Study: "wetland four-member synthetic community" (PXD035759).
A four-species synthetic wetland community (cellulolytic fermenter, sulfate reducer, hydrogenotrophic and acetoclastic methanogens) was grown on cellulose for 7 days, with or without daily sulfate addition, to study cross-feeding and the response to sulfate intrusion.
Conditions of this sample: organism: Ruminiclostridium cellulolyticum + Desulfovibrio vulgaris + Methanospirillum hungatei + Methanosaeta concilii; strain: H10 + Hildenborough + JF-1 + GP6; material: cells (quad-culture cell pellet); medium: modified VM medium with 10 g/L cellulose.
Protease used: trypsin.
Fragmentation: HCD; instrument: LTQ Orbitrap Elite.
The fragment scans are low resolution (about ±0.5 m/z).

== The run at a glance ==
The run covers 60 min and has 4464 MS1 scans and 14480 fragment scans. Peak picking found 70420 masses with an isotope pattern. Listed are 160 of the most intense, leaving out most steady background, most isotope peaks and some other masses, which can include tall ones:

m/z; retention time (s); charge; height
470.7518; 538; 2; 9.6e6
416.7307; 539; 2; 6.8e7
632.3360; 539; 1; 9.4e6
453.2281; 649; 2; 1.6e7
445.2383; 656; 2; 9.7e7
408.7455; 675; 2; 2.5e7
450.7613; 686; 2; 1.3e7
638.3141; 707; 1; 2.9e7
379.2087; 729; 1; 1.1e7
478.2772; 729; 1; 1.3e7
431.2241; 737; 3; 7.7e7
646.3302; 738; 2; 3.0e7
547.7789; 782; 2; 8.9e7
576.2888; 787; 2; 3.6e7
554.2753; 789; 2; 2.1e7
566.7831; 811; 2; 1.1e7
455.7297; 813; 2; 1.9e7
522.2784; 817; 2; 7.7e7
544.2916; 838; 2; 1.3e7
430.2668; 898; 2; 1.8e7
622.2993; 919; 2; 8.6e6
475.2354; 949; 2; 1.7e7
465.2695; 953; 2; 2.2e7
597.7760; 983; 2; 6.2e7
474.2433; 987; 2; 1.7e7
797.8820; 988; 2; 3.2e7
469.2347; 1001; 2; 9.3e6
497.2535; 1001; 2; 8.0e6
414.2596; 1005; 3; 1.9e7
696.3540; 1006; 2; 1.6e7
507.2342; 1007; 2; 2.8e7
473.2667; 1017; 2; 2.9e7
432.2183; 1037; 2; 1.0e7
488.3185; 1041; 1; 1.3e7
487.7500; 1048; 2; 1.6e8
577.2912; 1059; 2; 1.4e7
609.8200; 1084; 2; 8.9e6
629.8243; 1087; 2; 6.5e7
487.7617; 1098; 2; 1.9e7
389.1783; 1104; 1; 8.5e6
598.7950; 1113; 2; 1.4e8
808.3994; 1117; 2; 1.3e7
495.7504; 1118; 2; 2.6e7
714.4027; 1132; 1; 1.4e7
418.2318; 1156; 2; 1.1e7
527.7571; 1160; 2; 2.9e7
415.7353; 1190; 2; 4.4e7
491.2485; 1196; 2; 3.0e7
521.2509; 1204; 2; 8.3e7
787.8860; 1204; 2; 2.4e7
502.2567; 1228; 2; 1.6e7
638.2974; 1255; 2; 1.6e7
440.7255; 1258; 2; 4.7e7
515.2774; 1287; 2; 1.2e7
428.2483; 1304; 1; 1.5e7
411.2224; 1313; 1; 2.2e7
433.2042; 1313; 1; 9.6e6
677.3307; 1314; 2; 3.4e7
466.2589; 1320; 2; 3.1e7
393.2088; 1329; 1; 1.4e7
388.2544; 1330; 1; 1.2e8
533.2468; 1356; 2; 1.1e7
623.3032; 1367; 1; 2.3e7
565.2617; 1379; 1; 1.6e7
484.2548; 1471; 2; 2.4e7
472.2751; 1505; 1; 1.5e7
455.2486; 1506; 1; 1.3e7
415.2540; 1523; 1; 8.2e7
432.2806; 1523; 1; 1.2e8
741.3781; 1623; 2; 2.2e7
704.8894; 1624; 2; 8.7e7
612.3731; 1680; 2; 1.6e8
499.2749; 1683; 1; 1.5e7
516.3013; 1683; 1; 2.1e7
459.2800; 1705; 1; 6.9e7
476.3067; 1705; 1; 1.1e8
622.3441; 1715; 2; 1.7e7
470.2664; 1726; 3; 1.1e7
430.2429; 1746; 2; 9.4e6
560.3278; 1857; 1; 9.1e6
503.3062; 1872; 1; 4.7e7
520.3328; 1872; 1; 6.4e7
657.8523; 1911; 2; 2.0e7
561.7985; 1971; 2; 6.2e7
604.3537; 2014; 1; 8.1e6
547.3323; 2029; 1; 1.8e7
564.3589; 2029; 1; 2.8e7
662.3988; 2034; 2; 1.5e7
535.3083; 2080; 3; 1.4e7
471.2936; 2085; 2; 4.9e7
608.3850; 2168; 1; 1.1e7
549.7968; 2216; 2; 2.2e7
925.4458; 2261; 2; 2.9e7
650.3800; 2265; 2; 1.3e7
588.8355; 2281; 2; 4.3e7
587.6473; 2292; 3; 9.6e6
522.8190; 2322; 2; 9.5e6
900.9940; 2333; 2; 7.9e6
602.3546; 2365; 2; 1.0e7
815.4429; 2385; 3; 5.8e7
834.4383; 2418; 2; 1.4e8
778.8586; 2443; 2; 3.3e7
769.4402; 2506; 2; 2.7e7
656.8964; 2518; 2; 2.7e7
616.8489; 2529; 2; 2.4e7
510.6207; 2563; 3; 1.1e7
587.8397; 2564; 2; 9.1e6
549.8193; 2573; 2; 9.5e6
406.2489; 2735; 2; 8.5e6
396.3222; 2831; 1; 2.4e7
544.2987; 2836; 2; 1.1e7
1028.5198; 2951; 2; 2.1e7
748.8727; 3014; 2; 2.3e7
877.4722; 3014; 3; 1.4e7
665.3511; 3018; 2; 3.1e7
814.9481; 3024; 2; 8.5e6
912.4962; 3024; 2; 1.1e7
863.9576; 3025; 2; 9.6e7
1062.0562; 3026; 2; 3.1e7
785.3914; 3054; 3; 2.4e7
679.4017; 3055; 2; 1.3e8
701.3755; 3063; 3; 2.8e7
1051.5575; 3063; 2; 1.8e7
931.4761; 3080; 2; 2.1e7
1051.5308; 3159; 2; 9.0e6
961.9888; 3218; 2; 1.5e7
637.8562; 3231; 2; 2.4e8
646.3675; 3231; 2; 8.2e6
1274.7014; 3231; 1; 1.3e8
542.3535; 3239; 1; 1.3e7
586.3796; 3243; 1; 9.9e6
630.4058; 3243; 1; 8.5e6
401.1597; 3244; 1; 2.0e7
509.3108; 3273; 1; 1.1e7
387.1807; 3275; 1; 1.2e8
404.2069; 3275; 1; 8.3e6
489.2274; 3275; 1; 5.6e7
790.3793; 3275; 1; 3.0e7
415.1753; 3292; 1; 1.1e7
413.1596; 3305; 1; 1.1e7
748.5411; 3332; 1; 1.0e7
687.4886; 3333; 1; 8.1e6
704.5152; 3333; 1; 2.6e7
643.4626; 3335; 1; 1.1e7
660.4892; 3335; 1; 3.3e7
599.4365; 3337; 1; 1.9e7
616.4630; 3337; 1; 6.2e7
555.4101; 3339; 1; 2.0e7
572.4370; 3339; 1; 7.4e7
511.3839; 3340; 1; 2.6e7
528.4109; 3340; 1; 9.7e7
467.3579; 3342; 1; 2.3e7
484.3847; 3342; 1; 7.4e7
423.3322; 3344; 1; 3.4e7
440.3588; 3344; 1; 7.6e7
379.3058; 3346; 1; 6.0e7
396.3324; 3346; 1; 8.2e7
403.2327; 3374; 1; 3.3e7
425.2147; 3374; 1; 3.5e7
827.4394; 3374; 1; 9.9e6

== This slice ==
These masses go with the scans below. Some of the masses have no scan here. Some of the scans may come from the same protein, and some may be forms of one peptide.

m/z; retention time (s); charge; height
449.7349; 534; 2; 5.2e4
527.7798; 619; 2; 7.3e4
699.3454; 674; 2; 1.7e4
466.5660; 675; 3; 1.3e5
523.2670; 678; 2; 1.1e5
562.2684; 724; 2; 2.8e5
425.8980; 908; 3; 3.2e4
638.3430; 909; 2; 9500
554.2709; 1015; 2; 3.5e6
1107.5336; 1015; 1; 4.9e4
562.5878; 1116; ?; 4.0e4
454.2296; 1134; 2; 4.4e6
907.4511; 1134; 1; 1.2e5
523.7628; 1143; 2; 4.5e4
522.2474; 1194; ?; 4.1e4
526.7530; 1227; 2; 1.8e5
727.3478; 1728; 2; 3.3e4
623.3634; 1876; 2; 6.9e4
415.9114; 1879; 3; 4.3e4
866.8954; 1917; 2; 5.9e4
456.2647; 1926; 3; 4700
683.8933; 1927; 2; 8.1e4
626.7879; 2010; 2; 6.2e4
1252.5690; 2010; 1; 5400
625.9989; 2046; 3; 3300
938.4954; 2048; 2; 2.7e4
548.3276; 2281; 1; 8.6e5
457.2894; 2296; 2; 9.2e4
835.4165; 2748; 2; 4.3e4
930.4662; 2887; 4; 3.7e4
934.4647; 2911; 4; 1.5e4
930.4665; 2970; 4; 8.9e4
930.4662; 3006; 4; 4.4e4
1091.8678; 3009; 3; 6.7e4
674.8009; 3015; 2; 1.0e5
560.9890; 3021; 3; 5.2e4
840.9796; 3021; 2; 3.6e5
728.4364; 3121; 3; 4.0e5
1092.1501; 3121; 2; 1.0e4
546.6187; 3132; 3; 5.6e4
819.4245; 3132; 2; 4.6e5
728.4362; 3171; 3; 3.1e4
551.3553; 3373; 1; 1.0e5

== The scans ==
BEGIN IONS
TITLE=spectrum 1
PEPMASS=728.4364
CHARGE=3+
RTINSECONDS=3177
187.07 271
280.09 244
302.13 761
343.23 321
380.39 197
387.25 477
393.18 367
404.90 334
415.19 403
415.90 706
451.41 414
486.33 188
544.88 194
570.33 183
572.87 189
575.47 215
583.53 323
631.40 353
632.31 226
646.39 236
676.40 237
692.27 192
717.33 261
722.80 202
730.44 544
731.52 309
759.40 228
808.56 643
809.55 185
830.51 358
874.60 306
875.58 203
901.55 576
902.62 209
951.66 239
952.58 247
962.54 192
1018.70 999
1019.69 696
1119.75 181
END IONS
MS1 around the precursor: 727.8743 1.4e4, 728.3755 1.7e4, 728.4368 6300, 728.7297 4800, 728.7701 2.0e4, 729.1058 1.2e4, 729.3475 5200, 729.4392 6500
Putative peptide: AAHLPGVLAAYTPLPVIGVPVK (near certain)
From: N5-carboxyaminoimidazole ribonucleotide mutase (purE, B8I494)
Ions assigned:
b3: 280.09
y3: 343.23
b8^2: 380.39
b4: 393.18
y8^2: 404.90
b9^2: 415.90
b10^2: 451.41
b12^2: 583.53
b7: 646.39
prec-H2O^3: 722.80
b8: 759.40
y8: 808.56
y8+i: 809.55
b9: 830.51
b10: 901.55
b10+i: 902.62
y19^2: 952.58
y10: 1018.70
y10+i: 1019.69
y11: 1119.75

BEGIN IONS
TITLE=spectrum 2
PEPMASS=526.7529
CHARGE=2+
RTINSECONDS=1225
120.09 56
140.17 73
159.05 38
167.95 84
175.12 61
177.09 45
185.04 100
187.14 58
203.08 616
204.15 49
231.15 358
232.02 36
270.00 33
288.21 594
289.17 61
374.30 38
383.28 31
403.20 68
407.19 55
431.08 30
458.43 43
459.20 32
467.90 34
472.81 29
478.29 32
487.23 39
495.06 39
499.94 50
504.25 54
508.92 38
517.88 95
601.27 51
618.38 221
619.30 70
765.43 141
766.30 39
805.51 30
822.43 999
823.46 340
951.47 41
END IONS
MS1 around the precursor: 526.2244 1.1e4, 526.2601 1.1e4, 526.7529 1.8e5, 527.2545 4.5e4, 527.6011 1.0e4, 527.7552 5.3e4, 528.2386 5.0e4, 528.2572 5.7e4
Putative peptide: TEGFNTDIR (near certain)
From: Tox-SHH domain-containing protein (Ccel_2400, B8I5J4)
Ions assigned:
imm. F: 120.09
y1: 175.12
a2: 203.08
b2: 231.15
y2: 288.21
y6^2: 383.28
y3: 403.20
a4: 407.19
y4-NH3: 487.23
y4: 504.25
prec-H2O^2: 517.88
y5-NH3: 601.27
y5: 618.38
y5+i: 619.30
y6: 765.43
y6+i: 766.30
y7: 822.43
y7+i: 823.46
y8: 951.47

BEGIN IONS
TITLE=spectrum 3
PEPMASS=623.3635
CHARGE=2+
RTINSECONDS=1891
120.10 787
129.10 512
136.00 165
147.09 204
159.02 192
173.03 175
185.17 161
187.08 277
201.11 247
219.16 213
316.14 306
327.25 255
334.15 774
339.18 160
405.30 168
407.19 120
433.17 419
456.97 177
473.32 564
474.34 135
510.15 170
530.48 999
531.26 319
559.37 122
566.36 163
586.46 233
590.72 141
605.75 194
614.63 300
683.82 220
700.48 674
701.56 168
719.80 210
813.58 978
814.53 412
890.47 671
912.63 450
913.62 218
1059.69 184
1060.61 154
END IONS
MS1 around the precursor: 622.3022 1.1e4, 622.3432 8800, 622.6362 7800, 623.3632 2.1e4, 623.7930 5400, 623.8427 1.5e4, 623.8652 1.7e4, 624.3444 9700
Putative peptide: GEFVINLPTKK (near certain)
From: Flavin reductase domain protein FMN-binding (Ccel_2225, B8I4R3)
Ions assigned:
imm. F: 120.10
y1-H2O: 129.10
y1: 147.09
a2: 159.02
b2: 187.08
b3-H2O: 316.14
b3: 334.15
a4: 405.30
y7^2: 407.19
b4: 433.17
y8^2: 456.97
y4: 473.32
y4+i: 474.34
y9^2: 530.48
y5: 586.46
prec-H2O^2: 614.63
y6: 700.48
y6+i: 701.56
y7: 813.58
y7+i: 814.53
y8: 912.63
y8+i: 913.62
y9: 1059.69
y9+i: 1060.61

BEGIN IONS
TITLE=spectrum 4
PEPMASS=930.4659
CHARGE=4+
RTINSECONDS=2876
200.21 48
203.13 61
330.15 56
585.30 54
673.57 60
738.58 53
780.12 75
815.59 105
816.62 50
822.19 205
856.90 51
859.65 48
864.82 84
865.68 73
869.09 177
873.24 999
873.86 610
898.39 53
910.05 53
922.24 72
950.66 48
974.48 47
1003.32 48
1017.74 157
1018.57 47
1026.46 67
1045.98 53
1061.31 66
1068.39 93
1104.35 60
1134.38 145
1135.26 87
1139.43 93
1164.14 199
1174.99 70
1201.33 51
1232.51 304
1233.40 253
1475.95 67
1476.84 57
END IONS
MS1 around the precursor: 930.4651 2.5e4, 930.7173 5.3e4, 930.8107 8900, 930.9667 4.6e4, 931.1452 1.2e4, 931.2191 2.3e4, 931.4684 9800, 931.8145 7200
Putative peptide: MVPQESQAQEQPVFDYLVANVGKKPGM(ox)PADTTVK (very likely)
From: Pyruvate:ferredoxin oxidoreductase (Ccel_0016, B8I3S7)
Ions assigned:
a2: 203.13
y3-NH3: 330.15
b5: 585.30
y13^2: 673.57
y15^2: 780.12
y16^2: 815.59
y23^3: 822.19
y17^2 or y24^3: 864.82
y19^2: 1003.32
y21^2: 1134.38
y23^2: 1232.51

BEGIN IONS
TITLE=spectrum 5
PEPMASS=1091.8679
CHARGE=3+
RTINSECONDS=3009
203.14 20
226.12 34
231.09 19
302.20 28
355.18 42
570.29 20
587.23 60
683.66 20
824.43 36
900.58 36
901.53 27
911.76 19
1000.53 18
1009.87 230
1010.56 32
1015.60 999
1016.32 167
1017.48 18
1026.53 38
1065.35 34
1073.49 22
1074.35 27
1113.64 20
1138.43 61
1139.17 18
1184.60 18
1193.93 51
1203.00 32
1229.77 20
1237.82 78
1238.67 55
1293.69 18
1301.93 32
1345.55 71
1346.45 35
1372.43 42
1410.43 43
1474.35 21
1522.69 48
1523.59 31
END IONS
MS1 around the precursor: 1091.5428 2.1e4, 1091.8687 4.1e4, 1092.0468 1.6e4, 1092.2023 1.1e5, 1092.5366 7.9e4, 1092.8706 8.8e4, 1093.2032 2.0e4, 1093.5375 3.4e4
Putative peptide: MVPQESQAQEQPVFDYLVANVGKKPGMPAD (very likely)
From: Pyruvate:ferredoxin oxidoreductase (Ccel_0016, B8I3S7)
Ions assigned:
a2: 203.14
b2: 231.09
y3: 302.20
y6: 587.23
y9: 900.58
y19^2: 1009.87
y28^3: 1015.60
y20^2: 1073.49
y11: 1113.64
y12: 1184.60
y23^2: 1237.82
y24^2: 1301.93
y25^2: 1345.55
y28^2: 1522.69

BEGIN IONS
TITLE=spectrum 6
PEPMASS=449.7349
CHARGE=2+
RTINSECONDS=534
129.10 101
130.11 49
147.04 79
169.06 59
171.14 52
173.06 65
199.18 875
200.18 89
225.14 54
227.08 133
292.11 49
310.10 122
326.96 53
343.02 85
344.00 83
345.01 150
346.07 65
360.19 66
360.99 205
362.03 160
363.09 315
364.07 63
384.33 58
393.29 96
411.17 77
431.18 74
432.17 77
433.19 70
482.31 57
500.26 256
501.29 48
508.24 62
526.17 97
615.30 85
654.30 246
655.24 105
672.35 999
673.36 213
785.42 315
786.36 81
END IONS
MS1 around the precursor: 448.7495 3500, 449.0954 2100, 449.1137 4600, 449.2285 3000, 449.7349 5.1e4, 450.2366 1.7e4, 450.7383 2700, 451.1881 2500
Putative peptide: IIGDHTDK (near certain)
From: Pyruvate:ferredoxin oxidoreductase (Ccel_0016, B8I3S7)
Ions assigned:
y1-H2O: 129.10
y1: 147.04
a2: 199.18
b2: 227.08
y3: 363.09
y3+i: 364.07
y7^2: 393.29
y4-H2O: 482.31
y4: 500.26
y4+i: 501.29
a5: 508.24
y5: 615.30
y6-H2O: 654.30
y6: 672.35
y6+i: 673.36
y7: 785.42
y7+i: 786.36

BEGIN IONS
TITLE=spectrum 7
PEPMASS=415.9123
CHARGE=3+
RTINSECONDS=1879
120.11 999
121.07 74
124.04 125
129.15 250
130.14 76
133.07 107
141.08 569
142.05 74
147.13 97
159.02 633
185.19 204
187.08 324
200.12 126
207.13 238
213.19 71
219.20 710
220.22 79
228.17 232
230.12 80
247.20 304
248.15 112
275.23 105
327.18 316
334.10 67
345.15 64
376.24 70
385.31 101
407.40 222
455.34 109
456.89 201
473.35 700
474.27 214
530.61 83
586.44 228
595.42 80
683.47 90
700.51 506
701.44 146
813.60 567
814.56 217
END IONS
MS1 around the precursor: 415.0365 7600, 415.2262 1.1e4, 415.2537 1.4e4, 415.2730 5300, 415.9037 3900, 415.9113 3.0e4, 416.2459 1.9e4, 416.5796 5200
The same neutral mass as scan 3, at another charge and at about the same time. The peaks in common include that scan's y1, y4, y5, y6, y7, y7^2, y8^2 and y9^2.
Putative peptide: GEFVINLPTKK (near certain)
From: Flavin reductase domain protein FMN-binding (Ccel_2225, B8I4R3)
Ions assigned:
imm. F: 120.11
y1-H2O: 129.15
y1: 147.13
a2: 159.02
b2: 187.08
y2: 275.23
b3: 334.10
y3: 376.24
y7^2: 407.40
y4-H2O: 455.34
y8^2: 456.89
y4: 473.35
y4+i: 474.27
y9^2: 530.61
y5: 586.44
y6-NH3: 683.47
y6: 700.51
y6+i: 701.44
y7: 813.60
y7+i: 814.56

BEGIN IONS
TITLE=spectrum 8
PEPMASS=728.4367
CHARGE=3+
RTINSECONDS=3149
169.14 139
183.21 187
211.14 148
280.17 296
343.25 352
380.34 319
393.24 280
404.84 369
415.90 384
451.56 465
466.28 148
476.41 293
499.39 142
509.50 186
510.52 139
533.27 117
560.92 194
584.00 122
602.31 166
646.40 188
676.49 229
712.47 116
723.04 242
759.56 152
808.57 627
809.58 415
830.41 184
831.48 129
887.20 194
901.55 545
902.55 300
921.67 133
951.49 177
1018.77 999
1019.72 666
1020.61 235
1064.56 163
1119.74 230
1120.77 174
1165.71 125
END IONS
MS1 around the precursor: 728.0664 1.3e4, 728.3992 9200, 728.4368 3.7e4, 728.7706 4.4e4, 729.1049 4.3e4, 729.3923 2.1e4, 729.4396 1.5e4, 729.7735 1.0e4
Same precursor as scan 1 and at about the same time. Recurring here: scan 1's b9^2, b10, b10^2, y3, y8, y8^2, y10 and y11.
Putative peptide: AAHLPGVLAAYTPLPVIGVPVK (near certain)
From: N5-carboxyaminoimidazole ribonucleotide mutase (purE, B8I494)
Ions assigned:
b3: 280.17
y3: 343.25
b8^2: 380.34
b4: 393.24
y8^2: 404.84
b9^2: 415.90
b10^2: 451.56
y5: 499.39
b11^2: 533.27
b7: 646.40
b8: 759.56
y8: 808.57
y8+i: 809.58
b9: 830.41
y18-H2O^2: 887.20
b10: 901.55
b10+i: 902.55
y9: 921.67
y10: 1018.77
y10+i: 1019.72
b11: 1064.56
y11: 1119.74
y11+i: 1120.77
b12: 1165.71

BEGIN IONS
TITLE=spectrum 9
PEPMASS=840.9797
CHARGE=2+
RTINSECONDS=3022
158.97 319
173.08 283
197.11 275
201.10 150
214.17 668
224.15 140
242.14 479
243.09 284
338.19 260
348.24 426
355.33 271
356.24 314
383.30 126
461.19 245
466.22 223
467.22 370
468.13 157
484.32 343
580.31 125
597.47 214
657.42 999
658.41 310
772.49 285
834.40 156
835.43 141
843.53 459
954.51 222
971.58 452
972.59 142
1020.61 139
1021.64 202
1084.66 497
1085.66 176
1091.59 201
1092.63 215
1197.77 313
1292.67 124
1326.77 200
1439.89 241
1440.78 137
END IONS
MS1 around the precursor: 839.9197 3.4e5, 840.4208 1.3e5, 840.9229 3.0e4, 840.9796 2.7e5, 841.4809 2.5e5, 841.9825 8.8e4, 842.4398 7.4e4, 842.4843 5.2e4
Putative peptide: QILELLQADPVISNK (near certain)
From: Transcriptional regulator, AsnC family (Ccel_1963, B8I3G8)
Ions assigned:
a2: 214.17
b2-H2O: 224.15
b2: 242.14
b3-NH3: 338.19
y3: 348.24
b3: 355.33
y4: 461.19
b4-H2O: 466.22
b4-NH3: 467.22
b4-NH3+i: 468.13
b4: 484.32
b5-NH3: 580.31
b5: 597.47
y6: 657.42
y6+i: 658.41
y7: 772.49
y8: 843.53
y9-NH3: 954.51
y9: 971.58
y9+i: 972.59
y10: 1084.66
y10+i: 1085.66
y11: 1197.77
y12: 1326.77
y13: 1439.89
y13+i: 1440.78

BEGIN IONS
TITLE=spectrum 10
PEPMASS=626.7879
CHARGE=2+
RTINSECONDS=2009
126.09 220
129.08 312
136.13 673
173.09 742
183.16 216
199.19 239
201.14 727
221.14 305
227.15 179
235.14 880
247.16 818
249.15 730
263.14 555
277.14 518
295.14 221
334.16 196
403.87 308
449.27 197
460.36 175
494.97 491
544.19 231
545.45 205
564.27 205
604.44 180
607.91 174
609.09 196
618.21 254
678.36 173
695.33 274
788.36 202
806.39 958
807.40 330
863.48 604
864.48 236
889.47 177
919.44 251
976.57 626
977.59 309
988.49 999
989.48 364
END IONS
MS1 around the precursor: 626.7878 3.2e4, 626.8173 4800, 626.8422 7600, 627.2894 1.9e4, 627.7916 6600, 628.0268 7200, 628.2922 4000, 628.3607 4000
Putative peptide: VYGEDGGQLSID (near certain)
From: Phosphoglucomutase (Ccel_1417, B8I1H3)
Ions assigned:
imm. Y: 136.13
a2: 235.14
y2: 247.16
b2: 263.14
y3: 334.16
b4: 449.27
b5: 564.27
b7: 678.36
b8-H2O: 788.36
b8: 806.39
b8+i: 807.40
b9: 919.44
b10-H2O: 988.49
b10-H2O+i: 989.48

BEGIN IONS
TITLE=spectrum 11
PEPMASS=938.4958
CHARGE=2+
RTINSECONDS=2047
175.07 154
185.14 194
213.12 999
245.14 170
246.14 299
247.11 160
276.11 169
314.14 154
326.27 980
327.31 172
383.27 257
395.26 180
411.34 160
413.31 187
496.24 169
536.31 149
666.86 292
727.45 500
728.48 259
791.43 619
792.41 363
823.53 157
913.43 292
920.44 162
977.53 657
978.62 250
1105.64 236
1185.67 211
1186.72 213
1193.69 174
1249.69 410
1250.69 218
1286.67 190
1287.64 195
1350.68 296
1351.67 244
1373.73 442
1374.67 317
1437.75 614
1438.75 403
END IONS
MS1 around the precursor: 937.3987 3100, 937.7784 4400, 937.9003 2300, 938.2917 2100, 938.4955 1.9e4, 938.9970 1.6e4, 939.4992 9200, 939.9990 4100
Putative peptide: LVIISTGSQGEPM(ox)SALTR (near certain)
From: Ribonuclease J (rnj, B8I2Y0)
Ions assigned:
y1: 175.07
a2: 185.14
b2: 213.12
y2: 276.11
b3: 326.27
a4: 411.34
y13-H2O^2: 666.86
y7: 791.43
y7+i: 792.41
y16-H2O^2: 823.53
y8: 920.44
y9: 977.53
y9+i: 978.62
y10: 1105.64
y12: 1249.69
y12+i: 1250.69
y13: 1350.68
y13+i: 1351.67
y14: 1437.75
y14+i: 1438.75

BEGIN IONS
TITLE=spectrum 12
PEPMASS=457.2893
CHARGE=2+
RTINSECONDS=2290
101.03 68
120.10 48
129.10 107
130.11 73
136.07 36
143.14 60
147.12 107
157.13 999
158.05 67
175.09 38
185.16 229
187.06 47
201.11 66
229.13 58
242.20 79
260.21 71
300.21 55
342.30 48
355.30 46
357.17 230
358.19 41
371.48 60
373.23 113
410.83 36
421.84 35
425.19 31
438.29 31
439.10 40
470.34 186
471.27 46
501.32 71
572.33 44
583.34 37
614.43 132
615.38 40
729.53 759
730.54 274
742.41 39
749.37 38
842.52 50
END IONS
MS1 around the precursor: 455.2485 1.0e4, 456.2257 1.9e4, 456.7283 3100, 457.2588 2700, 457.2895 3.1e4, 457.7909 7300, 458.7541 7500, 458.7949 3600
Putative peptide: AITSPAILK (very likely)
From: Orotate phosphoribosyltransferase (pyrE, Q2FPQ2, Methanospirillum hungatei)
Ions assigned:
y1-H2O: 129.10
y1: 147.12
a2: 157.13
b2: 185.16
y2-H2O: 242.20
y2: 260.21
b4 or y3: 373.23
y8^2: 421.84
b5: 470.34
b5+i: 471.27
y7: 729.53
y7+i: 730.54
b8-H2O: 749.37
y8: 842.52

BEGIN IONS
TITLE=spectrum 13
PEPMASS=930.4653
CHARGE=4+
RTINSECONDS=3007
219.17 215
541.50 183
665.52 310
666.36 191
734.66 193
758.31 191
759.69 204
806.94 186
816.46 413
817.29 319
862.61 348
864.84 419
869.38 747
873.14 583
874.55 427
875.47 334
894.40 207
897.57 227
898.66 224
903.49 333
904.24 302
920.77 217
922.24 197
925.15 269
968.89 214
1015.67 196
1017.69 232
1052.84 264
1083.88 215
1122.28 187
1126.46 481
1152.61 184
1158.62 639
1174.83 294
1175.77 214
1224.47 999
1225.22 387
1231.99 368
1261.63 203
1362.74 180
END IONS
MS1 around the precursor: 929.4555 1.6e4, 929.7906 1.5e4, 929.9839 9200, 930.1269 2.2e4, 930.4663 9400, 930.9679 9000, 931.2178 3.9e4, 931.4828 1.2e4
Putative peptide: M(ox)VPQESQAQEQPVFDYLVANVGKKPGMPADTTVK (very likely)
From: Pyruvate:ferredoxin oxidoreductase (Ccel_0016, B8I3S7)
Ions assigned:
a2: 219.17
y13^2: 665.52
b7 or y23^3: 816.46
y8: 862.61
b8-H2O: 869.38
y27^3: 968.89
b9: 1015.67
y20^2: 1052.84
y21^2 or b10-H2O: 1126.46
y32^3 or b32^3: 1158.62
y23^2 or b22^2: 1224.47

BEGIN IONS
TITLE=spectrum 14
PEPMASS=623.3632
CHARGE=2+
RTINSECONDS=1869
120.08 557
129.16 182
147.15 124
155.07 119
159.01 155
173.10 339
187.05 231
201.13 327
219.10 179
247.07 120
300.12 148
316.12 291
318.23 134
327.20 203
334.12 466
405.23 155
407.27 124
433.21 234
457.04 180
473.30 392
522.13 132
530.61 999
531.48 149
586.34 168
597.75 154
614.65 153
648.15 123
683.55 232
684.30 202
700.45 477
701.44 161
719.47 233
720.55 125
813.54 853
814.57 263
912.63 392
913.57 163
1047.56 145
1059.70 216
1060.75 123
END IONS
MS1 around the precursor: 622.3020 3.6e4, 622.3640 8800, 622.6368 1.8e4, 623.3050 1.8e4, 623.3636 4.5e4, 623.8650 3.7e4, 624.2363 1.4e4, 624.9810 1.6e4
Same precursor as scan 3 and at about the same time. The peaks in common include scan 3's y5, y6, y7, y7^2, y8, y8^2, y9 and y9^2.
Putative peptide: GEFVINLPTKK (near certain)
From: Flavin reductase domain protein FMN-binding (Ccel_2225, B8I4R3)
Ions assigned:
imm. F: 120.08
y1-H2O: 129.16
y1: 147.15
a2: 159.01
b2: 187.05
b3-H2O: 316.12
b3: 334.12
a4: 405.23
y7^2: 407.27
b4: 433.21
y8^2: 457.04
y4: 473.30
y9^2: 530.61
y5: 586.34
prec-H2O^2: 614.65
y6: 700.45
y6+i: 701.44
y7: 813.54
y7+i: 814.57
y8: 912.63
y8+i: 913.57
y9: 1059.70
y9+i: 1060.75

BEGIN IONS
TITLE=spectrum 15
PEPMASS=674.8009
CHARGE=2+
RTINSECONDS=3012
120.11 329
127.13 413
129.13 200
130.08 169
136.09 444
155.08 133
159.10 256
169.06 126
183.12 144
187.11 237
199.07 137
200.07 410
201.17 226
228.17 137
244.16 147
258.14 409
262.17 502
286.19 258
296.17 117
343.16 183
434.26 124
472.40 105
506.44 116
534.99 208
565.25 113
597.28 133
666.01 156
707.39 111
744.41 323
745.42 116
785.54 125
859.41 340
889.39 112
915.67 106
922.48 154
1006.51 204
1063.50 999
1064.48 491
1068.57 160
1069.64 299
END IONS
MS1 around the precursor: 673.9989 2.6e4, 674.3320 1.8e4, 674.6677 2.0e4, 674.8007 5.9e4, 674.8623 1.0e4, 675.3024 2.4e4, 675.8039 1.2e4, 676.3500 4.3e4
Putative peptide: VWGFDFYGDSR (near certain)
From: Stage 0 sporulation protein A homolog (Ccel_1892, B8I397)
Ions assigned:
imm. F: 120.11
imm. Y: 136.09
imm. W: 159.10
y2-H2O: 244.16
a2: 258.14
y2: 262.17
b2: 286.19
b3: 343.16
y4: 434.26
b4-H2O: 472.40
y5: 597.28
prec-H2O^2: 666.01
y6: 744.41
y6+i: 745.42
y7: 859.41
y8: 1006.51
y9: 1063.50
y9+i: 1064.48

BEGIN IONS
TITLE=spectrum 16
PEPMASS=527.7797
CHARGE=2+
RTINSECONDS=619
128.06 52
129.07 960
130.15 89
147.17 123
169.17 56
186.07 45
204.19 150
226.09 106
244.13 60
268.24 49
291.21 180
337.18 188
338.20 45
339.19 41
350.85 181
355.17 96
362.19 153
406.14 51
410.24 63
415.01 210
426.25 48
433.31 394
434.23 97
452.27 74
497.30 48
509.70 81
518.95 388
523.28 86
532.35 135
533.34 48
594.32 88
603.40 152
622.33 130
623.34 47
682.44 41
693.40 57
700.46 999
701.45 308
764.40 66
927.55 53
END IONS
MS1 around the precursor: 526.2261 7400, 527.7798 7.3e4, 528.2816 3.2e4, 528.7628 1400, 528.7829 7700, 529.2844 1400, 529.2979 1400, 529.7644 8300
Putative peptide: (pyro)-QDKPAVAASGK (near certain)
From: Tox-SHH domain-containing protein (Ccel_2400, B8I5J4)
Ions assigned:
y1-H2O: 129.07
y1: 147.17
y2-H2O: 186.07
y2: 204.19
y3: 291.21
b3-H2O: 337.18
y8^2: 350.85
b3: 355.17
y4: 362.19
y9^2: 415.01
b9^2: 426.25
y5: 433.31
b4: 452.27
prec-H2O^2: 518.95
b5: 523.28
y6: 532.35
y6+i: 533.34
a6: 594.32
y7: 603.40
b6: 622.33
b6+i: 623.34
y8-H2O: 682.44
b7: 693.40
y8: 700.46
y8+i: 701.45
b8: 764.40

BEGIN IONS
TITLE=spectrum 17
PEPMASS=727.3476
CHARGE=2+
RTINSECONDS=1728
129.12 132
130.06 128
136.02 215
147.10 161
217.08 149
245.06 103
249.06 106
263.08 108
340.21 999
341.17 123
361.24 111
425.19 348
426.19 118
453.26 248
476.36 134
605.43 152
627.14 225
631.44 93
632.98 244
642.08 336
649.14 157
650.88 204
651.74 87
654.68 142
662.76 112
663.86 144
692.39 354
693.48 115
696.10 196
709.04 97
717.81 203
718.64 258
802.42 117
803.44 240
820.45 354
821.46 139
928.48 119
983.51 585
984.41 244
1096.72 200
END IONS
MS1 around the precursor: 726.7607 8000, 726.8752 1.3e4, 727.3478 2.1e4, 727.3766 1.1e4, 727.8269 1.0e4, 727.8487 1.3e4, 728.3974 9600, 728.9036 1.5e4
Putative peptide: EPMLYQSEDTIK (near certain)
From: Signal peptidase I (Ccel_2462, B8I626)
Ions assigned:
y1-H2O: 129.12
imm. Y: 136.02
y1: 147.10
b3-H2O: 340.21
y3: 361.24
b4-H2O: 453.26
y4: 476.36
y5: 605.43
y6: 692.39
y6+i: 693.48
prec-H2O^2: 718.64
y7-H2O: 802.42
y7-NH3: 803.44
y7: 820.45
y7+i: 821.46
y8: 983.51
y8+i: 984.41
y9: 1096.72

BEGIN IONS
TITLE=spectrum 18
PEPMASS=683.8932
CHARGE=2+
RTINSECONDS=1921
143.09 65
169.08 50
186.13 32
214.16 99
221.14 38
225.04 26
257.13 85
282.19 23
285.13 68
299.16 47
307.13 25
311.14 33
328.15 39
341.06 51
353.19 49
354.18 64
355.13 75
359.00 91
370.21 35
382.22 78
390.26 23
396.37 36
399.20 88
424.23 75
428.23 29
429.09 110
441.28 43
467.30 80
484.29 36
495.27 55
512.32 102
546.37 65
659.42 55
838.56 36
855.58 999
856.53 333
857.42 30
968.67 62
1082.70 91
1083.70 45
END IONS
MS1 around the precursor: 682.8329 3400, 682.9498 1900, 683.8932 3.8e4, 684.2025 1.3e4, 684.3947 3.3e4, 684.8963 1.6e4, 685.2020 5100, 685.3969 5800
Putative peptide: AAAANIPVIGVNTR (near certain)
From: Periplasmic binding protein/LacI transcriptional regulator (Ccel_1642, B8I2K0)
Ions assigned:
b2: 143.09
a3: 186.13
b3: 214.16
a4: 257.13
b4: 285.13
b5-NH3: 382.22
y3: 390.26
b5: 399.20
y8^2: 428.23
a6: 484.29
b6-NH3: 495.27
b6: 512.32
y5: 546.37
y6: 659.42
y8-NH3: 838.56
y8: 855.58
y8+i: 856.53
y9: 968.67
y10: 1082.70
y10+i: 1083.70

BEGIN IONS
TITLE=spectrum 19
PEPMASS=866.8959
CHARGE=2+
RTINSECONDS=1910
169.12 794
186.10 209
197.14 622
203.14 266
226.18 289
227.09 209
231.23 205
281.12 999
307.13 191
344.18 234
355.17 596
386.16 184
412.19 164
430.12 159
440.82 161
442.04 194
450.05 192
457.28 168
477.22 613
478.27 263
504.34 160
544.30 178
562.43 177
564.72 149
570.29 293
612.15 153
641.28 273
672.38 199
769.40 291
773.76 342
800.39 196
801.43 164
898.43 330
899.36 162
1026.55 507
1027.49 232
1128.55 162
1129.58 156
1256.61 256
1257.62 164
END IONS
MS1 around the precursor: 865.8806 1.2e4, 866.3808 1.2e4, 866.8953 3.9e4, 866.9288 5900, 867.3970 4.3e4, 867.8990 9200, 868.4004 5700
Putative peptide: MVPQESQAQEQPVFD (very likely)
From: Pyruvate:ferredoxin oxidoreductase (Ccel_0016, B8I3S7)
Ions assigned:
a2: 203.14
b2: 231.23
y2: 281.12
y4: 477.22
y4+i: 478.27
b6: 672.38
b7: 800.39
b10: 1128.55
b11: 1256.61
b11+i: 1257.62

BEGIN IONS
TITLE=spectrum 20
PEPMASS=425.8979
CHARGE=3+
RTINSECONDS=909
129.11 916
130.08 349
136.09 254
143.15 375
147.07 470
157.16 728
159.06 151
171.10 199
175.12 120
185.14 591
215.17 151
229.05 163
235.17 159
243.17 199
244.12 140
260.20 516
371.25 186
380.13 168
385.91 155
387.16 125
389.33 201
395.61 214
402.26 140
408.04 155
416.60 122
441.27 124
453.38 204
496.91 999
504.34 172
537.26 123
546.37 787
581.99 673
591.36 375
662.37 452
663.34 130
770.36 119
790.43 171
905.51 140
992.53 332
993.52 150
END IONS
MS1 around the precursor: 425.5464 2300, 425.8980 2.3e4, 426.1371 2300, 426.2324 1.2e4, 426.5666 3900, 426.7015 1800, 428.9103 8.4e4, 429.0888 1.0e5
Putative peptide: LAVSDKASDELK (near certain)
From: Pyruvate:ferredoxin oxidoreductase (Ccel_0016, B8I3S7)
Ions assigned:
y1-H2O: 129.11
y1: 147.07
a2: 157.16
b2: 185.14
y2-NH3: 243.17
y2: 260.20
b4: 371.25
y3: 389.33
y7^2: 395.61
y8^2: 453.38
y9^2: 496.91
y4: 504.34
y10-H2O^2: 537.26
y10^2: 546.37
y11^2: 581.99
y5: 591.36
y6: 662.37
y6+i: 663.34
y7: 790.43
y8: 905.51
y9: 992.53
y9+i: 993.52

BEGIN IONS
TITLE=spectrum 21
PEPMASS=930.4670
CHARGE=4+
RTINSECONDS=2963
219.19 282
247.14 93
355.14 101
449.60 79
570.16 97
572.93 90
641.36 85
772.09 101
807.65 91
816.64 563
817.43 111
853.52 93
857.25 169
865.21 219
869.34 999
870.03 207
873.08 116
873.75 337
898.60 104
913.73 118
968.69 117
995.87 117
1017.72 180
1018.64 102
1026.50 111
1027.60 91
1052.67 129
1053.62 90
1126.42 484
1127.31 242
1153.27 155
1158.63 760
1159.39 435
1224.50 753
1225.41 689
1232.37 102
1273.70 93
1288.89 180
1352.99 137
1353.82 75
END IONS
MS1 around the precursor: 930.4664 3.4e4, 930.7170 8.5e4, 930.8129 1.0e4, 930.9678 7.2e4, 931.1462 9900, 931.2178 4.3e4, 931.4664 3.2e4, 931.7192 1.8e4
Putative peptide: M(ox)VPQESQAQEQPVFDYLVANVGKKPGMPADTTVK (very likely)
From: Pyruvate:ferredoxin oxidoreductase (Ccel_0016, B8I3S7)
Ions assigned:
a2: 219.19
b2: 247.14
y11^2 or b10^2: 572.93
y15^2: 772.09
y16^2: 807.65
y23^3: 816.64
y17^2: 857.25
b8-H2O: 869.34
y18^2: 913.73
y27^3: 968.69
y20^2: 1052.67
y32^3 or b32^3: 1158.63
y23^2 or b22^2: 1224.50
y25^2: 1352.99

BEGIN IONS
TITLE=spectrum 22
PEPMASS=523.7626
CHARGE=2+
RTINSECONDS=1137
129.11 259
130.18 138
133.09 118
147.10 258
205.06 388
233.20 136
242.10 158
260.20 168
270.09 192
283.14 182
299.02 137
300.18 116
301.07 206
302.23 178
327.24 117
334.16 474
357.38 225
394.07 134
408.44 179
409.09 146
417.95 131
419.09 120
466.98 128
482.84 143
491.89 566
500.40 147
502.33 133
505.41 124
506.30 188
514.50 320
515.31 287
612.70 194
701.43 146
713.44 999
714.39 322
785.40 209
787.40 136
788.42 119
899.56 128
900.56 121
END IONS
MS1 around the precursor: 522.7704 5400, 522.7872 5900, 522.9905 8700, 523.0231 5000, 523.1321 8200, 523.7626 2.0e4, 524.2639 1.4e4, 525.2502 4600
Putative peptide: M(ox)GEPENILK (near certain)
From: Tox-SHH domain-containing protein (Ccel_2400, B8I5J4)
Ions assigned:
y1-H2O: 129.11
y1: 147.10
b2: 205.06
y2-H2O: 242.10
y2: 260.20
b3: 334.16
y6^2: 357.38
prec-H2O^2: 514.50
y6: 713.44
y6+i: 714.39
b7: 787.40
y8: 899.56

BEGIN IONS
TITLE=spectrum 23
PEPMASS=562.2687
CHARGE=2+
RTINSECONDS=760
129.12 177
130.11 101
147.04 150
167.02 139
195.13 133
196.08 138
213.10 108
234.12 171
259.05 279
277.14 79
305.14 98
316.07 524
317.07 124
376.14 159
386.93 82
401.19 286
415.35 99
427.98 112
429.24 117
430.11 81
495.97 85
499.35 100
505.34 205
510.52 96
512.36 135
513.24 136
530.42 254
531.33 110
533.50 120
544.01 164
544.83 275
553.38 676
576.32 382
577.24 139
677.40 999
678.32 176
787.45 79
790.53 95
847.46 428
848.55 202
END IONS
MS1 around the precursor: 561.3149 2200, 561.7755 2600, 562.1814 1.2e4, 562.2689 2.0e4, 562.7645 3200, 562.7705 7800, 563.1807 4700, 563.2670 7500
Putative peptide: EM(ox)GLTAEAASK (near certain)
From: Flavin reductase domain protein FMN-binding (Ccel_2225, B8I4R3)
Ions assigned:
y1-H2O: 129.12
y1: 147.04
y2: 234.12
b2-H2O: 259.05
b2: 277.14
y3: 305.14
b3-H2O: 316.07
y4: 376.14
b4-H2O: 429.24
y5: 505.34
prec-H2O^2: 553.38
y6: 576.32
y6+i: 577.24
y7: 677.40
y7+i: 678.32
y8: 790.53
y9: 847.46
y9+i: 848.55

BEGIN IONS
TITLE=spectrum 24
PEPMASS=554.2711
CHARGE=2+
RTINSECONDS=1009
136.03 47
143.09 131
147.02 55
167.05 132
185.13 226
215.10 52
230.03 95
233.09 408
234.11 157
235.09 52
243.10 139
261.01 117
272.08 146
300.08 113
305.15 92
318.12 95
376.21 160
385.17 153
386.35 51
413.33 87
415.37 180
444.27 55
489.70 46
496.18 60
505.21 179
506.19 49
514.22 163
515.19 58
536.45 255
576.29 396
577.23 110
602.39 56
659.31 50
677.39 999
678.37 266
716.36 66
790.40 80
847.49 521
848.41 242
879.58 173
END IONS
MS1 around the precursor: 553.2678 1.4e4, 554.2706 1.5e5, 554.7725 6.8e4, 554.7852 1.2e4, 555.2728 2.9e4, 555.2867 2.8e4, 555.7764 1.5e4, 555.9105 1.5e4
Against scan 23, this peptide measures about 16.00 Da lighter. Recurring here: scan 23's y2, y3, y4, y5, y6, y7, y8 and y9. Moved by the same mass: scan 23's b2 to 261.01.
Putative peptide: EMGLTAEAASK (near certain)
From: Flavin reductase domain protein FMN-binding (Ccel_2225, B8I4R3)
Ions assigned:
y1: 147.02
a2: 233.09
y2: 234.11
b2-H2O: 243.10
b2: 261.01
b3-H2O: 300.08
y3: 305.15
b3: 318.12
y4: 376.21
y9-H2O^2: 415.37
y10^2: 489.70
y5: 505.21
y5+i: 506.19
b5-H2O: 514.22
b5-H2O+i: 515.19
y6: 576.29
y6+i: 577.23
y7-H2O: 659.31
y7: 677.39
y7+i: 678.37
y8: 790.40
y9: 847.49
y9+i: 848.41

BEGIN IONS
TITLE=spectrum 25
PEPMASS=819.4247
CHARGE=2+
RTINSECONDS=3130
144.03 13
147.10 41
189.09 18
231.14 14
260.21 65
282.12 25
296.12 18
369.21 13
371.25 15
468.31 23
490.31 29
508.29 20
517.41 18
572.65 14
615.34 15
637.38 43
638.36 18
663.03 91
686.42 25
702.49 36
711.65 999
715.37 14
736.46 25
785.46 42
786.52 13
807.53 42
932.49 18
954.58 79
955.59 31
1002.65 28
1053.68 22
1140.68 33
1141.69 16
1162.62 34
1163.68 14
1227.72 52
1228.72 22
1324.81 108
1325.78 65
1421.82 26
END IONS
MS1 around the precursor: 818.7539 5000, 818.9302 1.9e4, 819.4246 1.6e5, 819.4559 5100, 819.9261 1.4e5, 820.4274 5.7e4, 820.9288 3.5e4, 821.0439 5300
Putative peptide: DTPPSSVFAVFTELK (near certain)
From: Pyruvate:ferredoxin oxidoreductase (Ccel_0016, B8I3S7)
Ions assigned:
y1: 147.10
a2: 189.09
y2: 260.21
b3-H2O: 296.12
y3-H2O: 371.25
y4: 490.31
y5: 637.38
y5+i: 638.36
y12^2: 663.03
y13-H2O^2: 702.49
y13^2: 711.65
y6: 736.46
y7: 807.53
y8: 954.58
y8+i: 955.59
y9: 1053.68
y10: 1140.68
y10+i: 1141.69
y11: 1227.72
y11+i: 1228.72
y12: 1324.81
y12+i: 1325.78
y13: 1421.82

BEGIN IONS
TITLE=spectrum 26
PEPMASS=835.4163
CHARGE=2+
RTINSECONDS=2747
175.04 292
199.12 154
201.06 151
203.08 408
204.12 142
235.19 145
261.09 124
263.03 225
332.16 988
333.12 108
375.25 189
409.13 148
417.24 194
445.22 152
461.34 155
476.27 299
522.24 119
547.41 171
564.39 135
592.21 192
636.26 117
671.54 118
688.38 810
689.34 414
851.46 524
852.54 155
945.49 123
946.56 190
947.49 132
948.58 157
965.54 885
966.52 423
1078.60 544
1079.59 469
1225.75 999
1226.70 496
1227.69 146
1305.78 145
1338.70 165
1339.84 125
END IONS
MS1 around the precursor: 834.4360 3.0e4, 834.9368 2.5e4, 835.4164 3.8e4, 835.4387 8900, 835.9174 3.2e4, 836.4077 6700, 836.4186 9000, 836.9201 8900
Putative peptide: MAEIFLNYPDTVTR (near certain)
From: Tox-SHH domain-containing protein (Ccel_2400, B8I5J4)
Ions assigned:
y1 or a2: 175.04
b2: 203.08
b3: 332.16
y3: 375.25
a4: 417.24
b4: 445.22
y4: 476.27
a5: 564.39
b5: 592.21
y6: 688.38
y6+i: 689.34
y7: 851.46
y7+i: 852.54
y8: 965.54
y8+i: 966.52
y9: 1078.60
y10: 1225.75
y10+i: 1226.70
y11: 1338.70
y11+i: 1339.84

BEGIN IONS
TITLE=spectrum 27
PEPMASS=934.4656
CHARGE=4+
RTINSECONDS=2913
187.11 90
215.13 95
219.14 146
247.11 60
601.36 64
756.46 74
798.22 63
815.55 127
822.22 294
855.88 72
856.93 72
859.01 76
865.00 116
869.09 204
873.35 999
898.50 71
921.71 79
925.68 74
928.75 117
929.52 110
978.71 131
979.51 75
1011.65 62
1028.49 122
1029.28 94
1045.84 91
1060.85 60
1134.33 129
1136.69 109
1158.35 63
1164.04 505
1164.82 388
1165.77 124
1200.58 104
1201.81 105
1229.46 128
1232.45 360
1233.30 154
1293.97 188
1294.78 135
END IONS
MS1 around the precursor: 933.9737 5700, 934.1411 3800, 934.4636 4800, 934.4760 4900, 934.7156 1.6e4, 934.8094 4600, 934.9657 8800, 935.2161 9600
Against scan 21, this peptide measures about 15.99 Da heavier. Recurring here: scan 21's b2. Moved by the same mass, divided by the ion's charge: scan 21's y16^2 to 815.55, y17^2 to 865.00, y18^2 to 921.71, y20^2 to 1060.85, y23^3 to 822.22.
Putative peptide: M(ox)VPQESQAQEQPVFDYLVANVGKKPGM(ox)PADTTVK (very likely)
From: Pyruvate:ferredoxin oxidoreductase (Ccel_0016, B8I3S7)
Ions assigned:
a2: 219.14
b2: 247.11
b5: 601.36
y21^3: 756.46
b7-H2O: 798.22
y16^2: 815.55
y23^3: 822.22
y17-H2O^2: 855.88
y17^2: 865.00
y18^2: 921.71
y29^3: 1045.84
y20^2: 1060.85
y21^2: 1134.33
b32^3 or y32^3: 1164.04
y23^2: 1232.45

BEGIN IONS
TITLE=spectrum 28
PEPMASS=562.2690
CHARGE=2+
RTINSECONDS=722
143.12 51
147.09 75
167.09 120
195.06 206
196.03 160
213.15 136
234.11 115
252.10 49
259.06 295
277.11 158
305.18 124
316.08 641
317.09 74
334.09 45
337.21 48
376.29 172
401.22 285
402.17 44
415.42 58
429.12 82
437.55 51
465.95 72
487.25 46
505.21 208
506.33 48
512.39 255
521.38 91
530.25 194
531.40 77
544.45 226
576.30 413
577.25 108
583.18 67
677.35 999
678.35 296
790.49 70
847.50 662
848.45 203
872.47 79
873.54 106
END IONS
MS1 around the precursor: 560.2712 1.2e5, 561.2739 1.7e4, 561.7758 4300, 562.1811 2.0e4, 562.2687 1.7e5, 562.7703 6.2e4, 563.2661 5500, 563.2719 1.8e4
The same precursor as scan 23. Shared peaks include scan 23's y2, y3, y4, y5, y6, y7, y8 and y9.
Putative peptide: EM(ox)GLTAEAASK (near certain)
From: Flavin reductase domain protein FMN-binding (Ccel_2225, B8I4R3)
Ions assigned:
y1: 147.09
y2: 234.11
b2-H2O: 259.06
b2: 277.11
y3: 305.18
b3-H2O: 316.08
b3: 334.09
y4: 376.29
y9-H2O^2: 415.42
b4-H2O: 429.12
y5-H2O: 487.25
y5: 505.21
y5+i: 506.33
b5-H2O: 530.25
b5-H2O+i: 531.40
y6: 576.30
y6+i: 577.25
y7: 677.35
y7+i: 678.35
y8: 790.49
y9: 847.50
y9+i: 848.45
b9-H2O: 872.47

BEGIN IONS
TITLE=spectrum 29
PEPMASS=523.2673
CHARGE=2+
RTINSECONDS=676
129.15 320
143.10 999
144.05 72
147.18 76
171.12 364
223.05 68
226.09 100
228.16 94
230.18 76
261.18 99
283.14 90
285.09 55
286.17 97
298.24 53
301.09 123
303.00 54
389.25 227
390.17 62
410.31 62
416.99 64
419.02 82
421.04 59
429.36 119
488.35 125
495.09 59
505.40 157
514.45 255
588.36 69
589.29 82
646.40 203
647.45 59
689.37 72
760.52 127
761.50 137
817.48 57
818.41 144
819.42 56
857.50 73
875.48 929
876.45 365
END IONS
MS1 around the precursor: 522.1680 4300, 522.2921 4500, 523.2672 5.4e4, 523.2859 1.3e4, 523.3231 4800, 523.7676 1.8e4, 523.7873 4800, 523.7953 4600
Putative peptide: GLGGDGTVGANK (near certain)
From: Pyruvate:ferredoxin oxidoreductase (Ccel_0016, B8I3S7)
Ions assigned:
y1-H2O: 129.15
a2: 143.10
y1: 147.18
b2: 171.12
b3: 228.16
y2: 261.18
b4: 285.09
y6-H2O^2: 286.17
y4: 389.25
y4+i: 390.17
y5: 488.35
prec-H2O^2: 514.45
y6: 589.29
y7: 646.40
y7+i: 647.45
y8: 761.50
y9: 818.41
y9+i: 819.42
y10-H2O: 857.50
y10: 875.48
y10+i: 876.45

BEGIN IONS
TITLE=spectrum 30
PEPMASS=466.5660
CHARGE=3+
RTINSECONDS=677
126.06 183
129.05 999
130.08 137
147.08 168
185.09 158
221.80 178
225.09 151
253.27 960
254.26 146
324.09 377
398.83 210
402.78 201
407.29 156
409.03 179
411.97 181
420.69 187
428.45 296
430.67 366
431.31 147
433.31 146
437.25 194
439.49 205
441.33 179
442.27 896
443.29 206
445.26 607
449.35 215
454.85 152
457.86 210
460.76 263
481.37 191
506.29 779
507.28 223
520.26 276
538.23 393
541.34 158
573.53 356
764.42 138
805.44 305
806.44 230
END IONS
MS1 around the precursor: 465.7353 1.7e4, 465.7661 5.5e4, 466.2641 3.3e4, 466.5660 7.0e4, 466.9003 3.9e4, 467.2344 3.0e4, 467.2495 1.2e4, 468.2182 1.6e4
Putative peptide: DHALTPEKPSM(ox)R (near certain)
From: Pyruvate:ferredoxin oxidoreductase (Ccel_0016, B8I3S7)
Ions assigned:
a2: 225.09
b2: 253.27
b3: 324.09
y11^3: 428.45
y7^2: 430.67
b4: 437.25
prec-H2O^3: 460.76
y8^2: 481.37
y4: 506.29
y4+i: 507.28
b5-H2O: 520.26
b5 or y9^2: 538.23
y10^2: 573.53
b7: 764.42

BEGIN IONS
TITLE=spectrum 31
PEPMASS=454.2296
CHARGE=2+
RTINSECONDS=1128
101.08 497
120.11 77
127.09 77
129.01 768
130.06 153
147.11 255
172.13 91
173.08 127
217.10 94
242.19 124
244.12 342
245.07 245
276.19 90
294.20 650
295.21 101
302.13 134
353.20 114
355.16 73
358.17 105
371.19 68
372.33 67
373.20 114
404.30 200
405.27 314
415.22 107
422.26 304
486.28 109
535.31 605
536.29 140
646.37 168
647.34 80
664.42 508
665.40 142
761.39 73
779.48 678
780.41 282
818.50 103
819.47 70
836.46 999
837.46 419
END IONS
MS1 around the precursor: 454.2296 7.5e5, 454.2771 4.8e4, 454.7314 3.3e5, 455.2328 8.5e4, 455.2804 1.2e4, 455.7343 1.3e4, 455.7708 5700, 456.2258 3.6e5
Putative peptide: AGDELQFK (near certain)
From: Signal peptidase I (Ccel_2462, B8I626)
Ions assigned:
a2: 101.08
imm. F: 120.11
b2: 129.01
y1: 147.11
b3: 244.12
y2-H2O: 276.19
y2: 294.20
b4-H2O: 355.16
b4: 373.20
y3-H2O: 404.30
y3-NH3: 405.27
y3: 422.26
b5: 486.28
y4: 535.31
y4+i: 536.29
y5-H2O: 646.37
y5: 664.42
y5+i: 665.40
y6: 779.48
y6+i: 780.41
y7-H2O: 818.50
y7: 836.46
y7+i: 837.46

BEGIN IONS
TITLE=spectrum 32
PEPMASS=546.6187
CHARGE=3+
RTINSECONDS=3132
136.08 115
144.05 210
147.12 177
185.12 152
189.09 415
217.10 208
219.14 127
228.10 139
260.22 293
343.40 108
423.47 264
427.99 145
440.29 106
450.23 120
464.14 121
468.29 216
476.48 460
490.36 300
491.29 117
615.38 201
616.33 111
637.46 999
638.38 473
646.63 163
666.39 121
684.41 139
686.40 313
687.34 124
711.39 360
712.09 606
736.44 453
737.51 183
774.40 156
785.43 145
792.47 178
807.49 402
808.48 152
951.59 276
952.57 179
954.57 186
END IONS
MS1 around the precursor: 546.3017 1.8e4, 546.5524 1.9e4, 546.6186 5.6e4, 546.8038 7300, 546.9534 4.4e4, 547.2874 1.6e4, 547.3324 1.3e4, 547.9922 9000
The same neutral mass as scan 25, in a different charge state and at about the same time. Shared peaks include that scan's y1, y2, y4, y5, y6, y7, y8 and y13^2.
Putative peptide: DTPPSSVFAVFTELK (near certain)
From: Pyruvate:ferredoxin oxidoreductase (Ccel_0016, B8I3S7)
Ions assigned:
y1: 147.12
a2: 189.09
b2: 217.10
y2: 260.22
y4: 490.36
y4+i: 491.29
y5: 637.46
y5+i: 638.38
b7: 684.41
y13^2: 711.39
y6: 736.44
y6+i: 737.51
y7: 807.49
y7+i: 808.48
y8: 954.57

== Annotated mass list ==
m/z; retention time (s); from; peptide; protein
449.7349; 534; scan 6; IIGDHTDK; Pyruvate:ferredoxin oxidoreductase (B8I3S7)
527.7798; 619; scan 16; (pyro)-QDKPAVAASGK; Tox-SHH domain-containing protein (B8I5J4)
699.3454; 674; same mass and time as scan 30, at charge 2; DHALTPEKPSM(ox)R; Pyruvate:ferredoxin oxidoreductase (B8I3S7)
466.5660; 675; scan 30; DHALTPEKPSM(ox)R; Pyruvate:ferredoxin oxidoreductase (B8I3S7)
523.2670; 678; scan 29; GLGGDGTVGANK; Pyruvate:ferredoxin oxidoreductase (B8I3S7)
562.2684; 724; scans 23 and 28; EM(ox)GLTAEAASK; Flavin reductase domain protein FMN-binding (B8I4R3)
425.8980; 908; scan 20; LAVSDKASDELK; Pyruvate:ferredoxin oxidoreductase (B8I3S7)
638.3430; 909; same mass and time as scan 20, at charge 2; LAVSDKASDELK; Pyruvate:ferredoxin oxidoreductase (B8I3S7)
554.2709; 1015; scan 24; EMGLTAEAASK; Flavin reductase domain protein FMN-binding (B8I4R3)
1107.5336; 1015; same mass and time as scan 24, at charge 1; EMGLTAEAASK; Flavin reductase domain protein FMN-binding (B8I4R3)
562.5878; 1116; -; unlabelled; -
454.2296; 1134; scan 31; AGDELQFK; Signal peptidase I (B8I626)
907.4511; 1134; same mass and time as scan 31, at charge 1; AGDELQFK; Signal peptidase I (B8I626)
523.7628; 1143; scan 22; M(ox)GEPENILK; Tox-SHH domain-containing protein (B8I5J4)
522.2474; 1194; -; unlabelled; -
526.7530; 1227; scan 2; TEGFNTDIR; Tox-SHH domain-containing protein (B8I5J4)
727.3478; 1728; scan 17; EPMLYQSEDTIK; Signal peptidase I (B8I626)
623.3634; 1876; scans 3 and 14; GEFVINLPTKK; Flavin reductase domain protein FMN-binding (B8I4R3)
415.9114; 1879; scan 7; GEFVINLPTKK; Flavin reductase domain protein FMN-binding (B8I4R3)
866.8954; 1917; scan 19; MVPQESQAQEQPVFD; Pyruvate:ferredoxin oxidoreductase (B8I3S7)
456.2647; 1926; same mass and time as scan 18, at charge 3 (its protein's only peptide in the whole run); AAAANIPVIGVNTR; Periplasmic binding protein/LacI transcriptional regulator (B8I2K0) (rests on one peptide)
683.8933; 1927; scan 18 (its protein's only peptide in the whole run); AAAANIPVIGVNTR; Periplasmic binding protein/LacI transcriptional regulator (B8I2K0) (rests on one peptide)
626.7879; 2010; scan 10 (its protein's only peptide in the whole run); VYGEDGGQLSID; Phosphoglucomutase (B8I1H3) (rests on one peptide)
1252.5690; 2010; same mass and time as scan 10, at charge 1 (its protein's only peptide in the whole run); VYGEDGGQLSID; Phosphoglucomutase (B8I1H3) (rests on one peptide)
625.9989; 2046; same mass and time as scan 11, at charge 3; LVIISTGSQGEPM(ox)SALTR; rnj
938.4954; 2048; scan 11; LVIISTGSQGEPM(ox)SALTR; rnj
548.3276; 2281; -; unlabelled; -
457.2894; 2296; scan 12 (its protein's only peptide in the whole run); AITSPAILK; pyrE (rests on one peptide)
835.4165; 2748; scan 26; MAEIFLNYPDTVTR; Tox-SHH domain-containing protein (B8I5J4)
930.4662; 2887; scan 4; MVPQESQAQEQPVFDYLVANVGKKPGM(ox)PADTTVK; Pyruvate:ferredoxin oxidoreductase (B8I3S7)
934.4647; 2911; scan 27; M(ox)VPQESQAQEQPVFDYLVANVGKKPGM(ox)PADTTVK; Pyruvate:ferredoxin oxidoreductase (B8I3S7)
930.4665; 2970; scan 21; M(ox)VPQESQAQEQPVFDYLVANVGKKPGMPADTTVK; Pyruvate:ferredoxin oxidoreductase (B8I3S7)
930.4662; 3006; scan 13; M(ox)VPQESQAQEQPVFDYLVANVGKKPGMPADTTVK; Pyruvate:ferredoxin oxidoreductase (B8I3S7)
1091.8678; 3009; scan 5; MVPQESQAQEQPVFDYLVANVGKKPGMPAD; Pyruvate:ferredoxin oxidoreductase (B8I3S7)
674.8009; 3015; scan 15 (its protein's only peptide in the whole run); VWGFDFYGDSR; Stage 0 sporulation protein A homolog (B8I397) (rests on one peptide)
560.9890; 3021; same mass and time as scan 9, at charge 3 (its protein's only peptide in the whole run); QILELLQADPVISNK; Transcriptional regulator, AsnC family (B8I3G8) (rests on one peptide)
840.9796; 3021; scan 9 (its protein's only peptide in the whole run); QILELLQADPVISNK; Transcriptional regulator, AsnC family (B8I3G8) (rests on one peptide)
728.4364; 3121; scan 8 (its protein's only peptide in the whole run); AAHLPGVLAAYTPLPVIGVPVK; purE (rests on one peptide)
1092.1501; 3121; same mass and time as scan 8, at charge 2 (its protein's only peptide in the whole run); AAHLPGVLAAYTPLPVIGVPVK; purE (rests on one peptide)
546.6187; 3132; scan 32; DTPPSSVFAVFTELK; Pyruvate:ferredoxin oxidoreductase (B8I3S7)
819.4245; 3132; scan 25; DTPPSSVFAVFTELK; Pyruvate:ferredoxin oxidoreductase (B8I3S7)
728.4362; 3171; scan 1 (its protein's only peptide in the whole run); AAHLPGVLAAYTPLPVIGVPVK; purE (rests on one peptide)
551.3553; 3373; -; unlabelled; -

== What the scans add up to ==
- Scans 2, 16, 22 and 26: 4 peptides of Tox-SHH domain-containing protein (Ccel_2400, B8I5J4). These scans cover residues 45-58, 252-262, 296-304 and 1287-1295 of its 1333 residues.
- Scans 3, 7, 14, 23, 24 and 28: 2 peptides of Flavin reductase domain protein FMN-binding (Ccel_2225, B8I4R3). These scans cover residues 65-75 and 96-106 of its 195 residues.
- Scans 4, 5, 6, 13, 19, 20, 21, 25, 27, 29, 30 and 32: 8 peptides of Pyruvate:ferredoxin oxidoreductase (Ccel_0016, B8I3S7). These scans cover residues 205-216, 369-383, 425-436, 441-448, 771-804 and 905-916 of its 1183 residues.
- Scans 17 and 31: 2 peptides of Signal peptidase I (Ccel_2462, B8I626). These scans cover residues 114-121 and 139-150 of its 189 residues.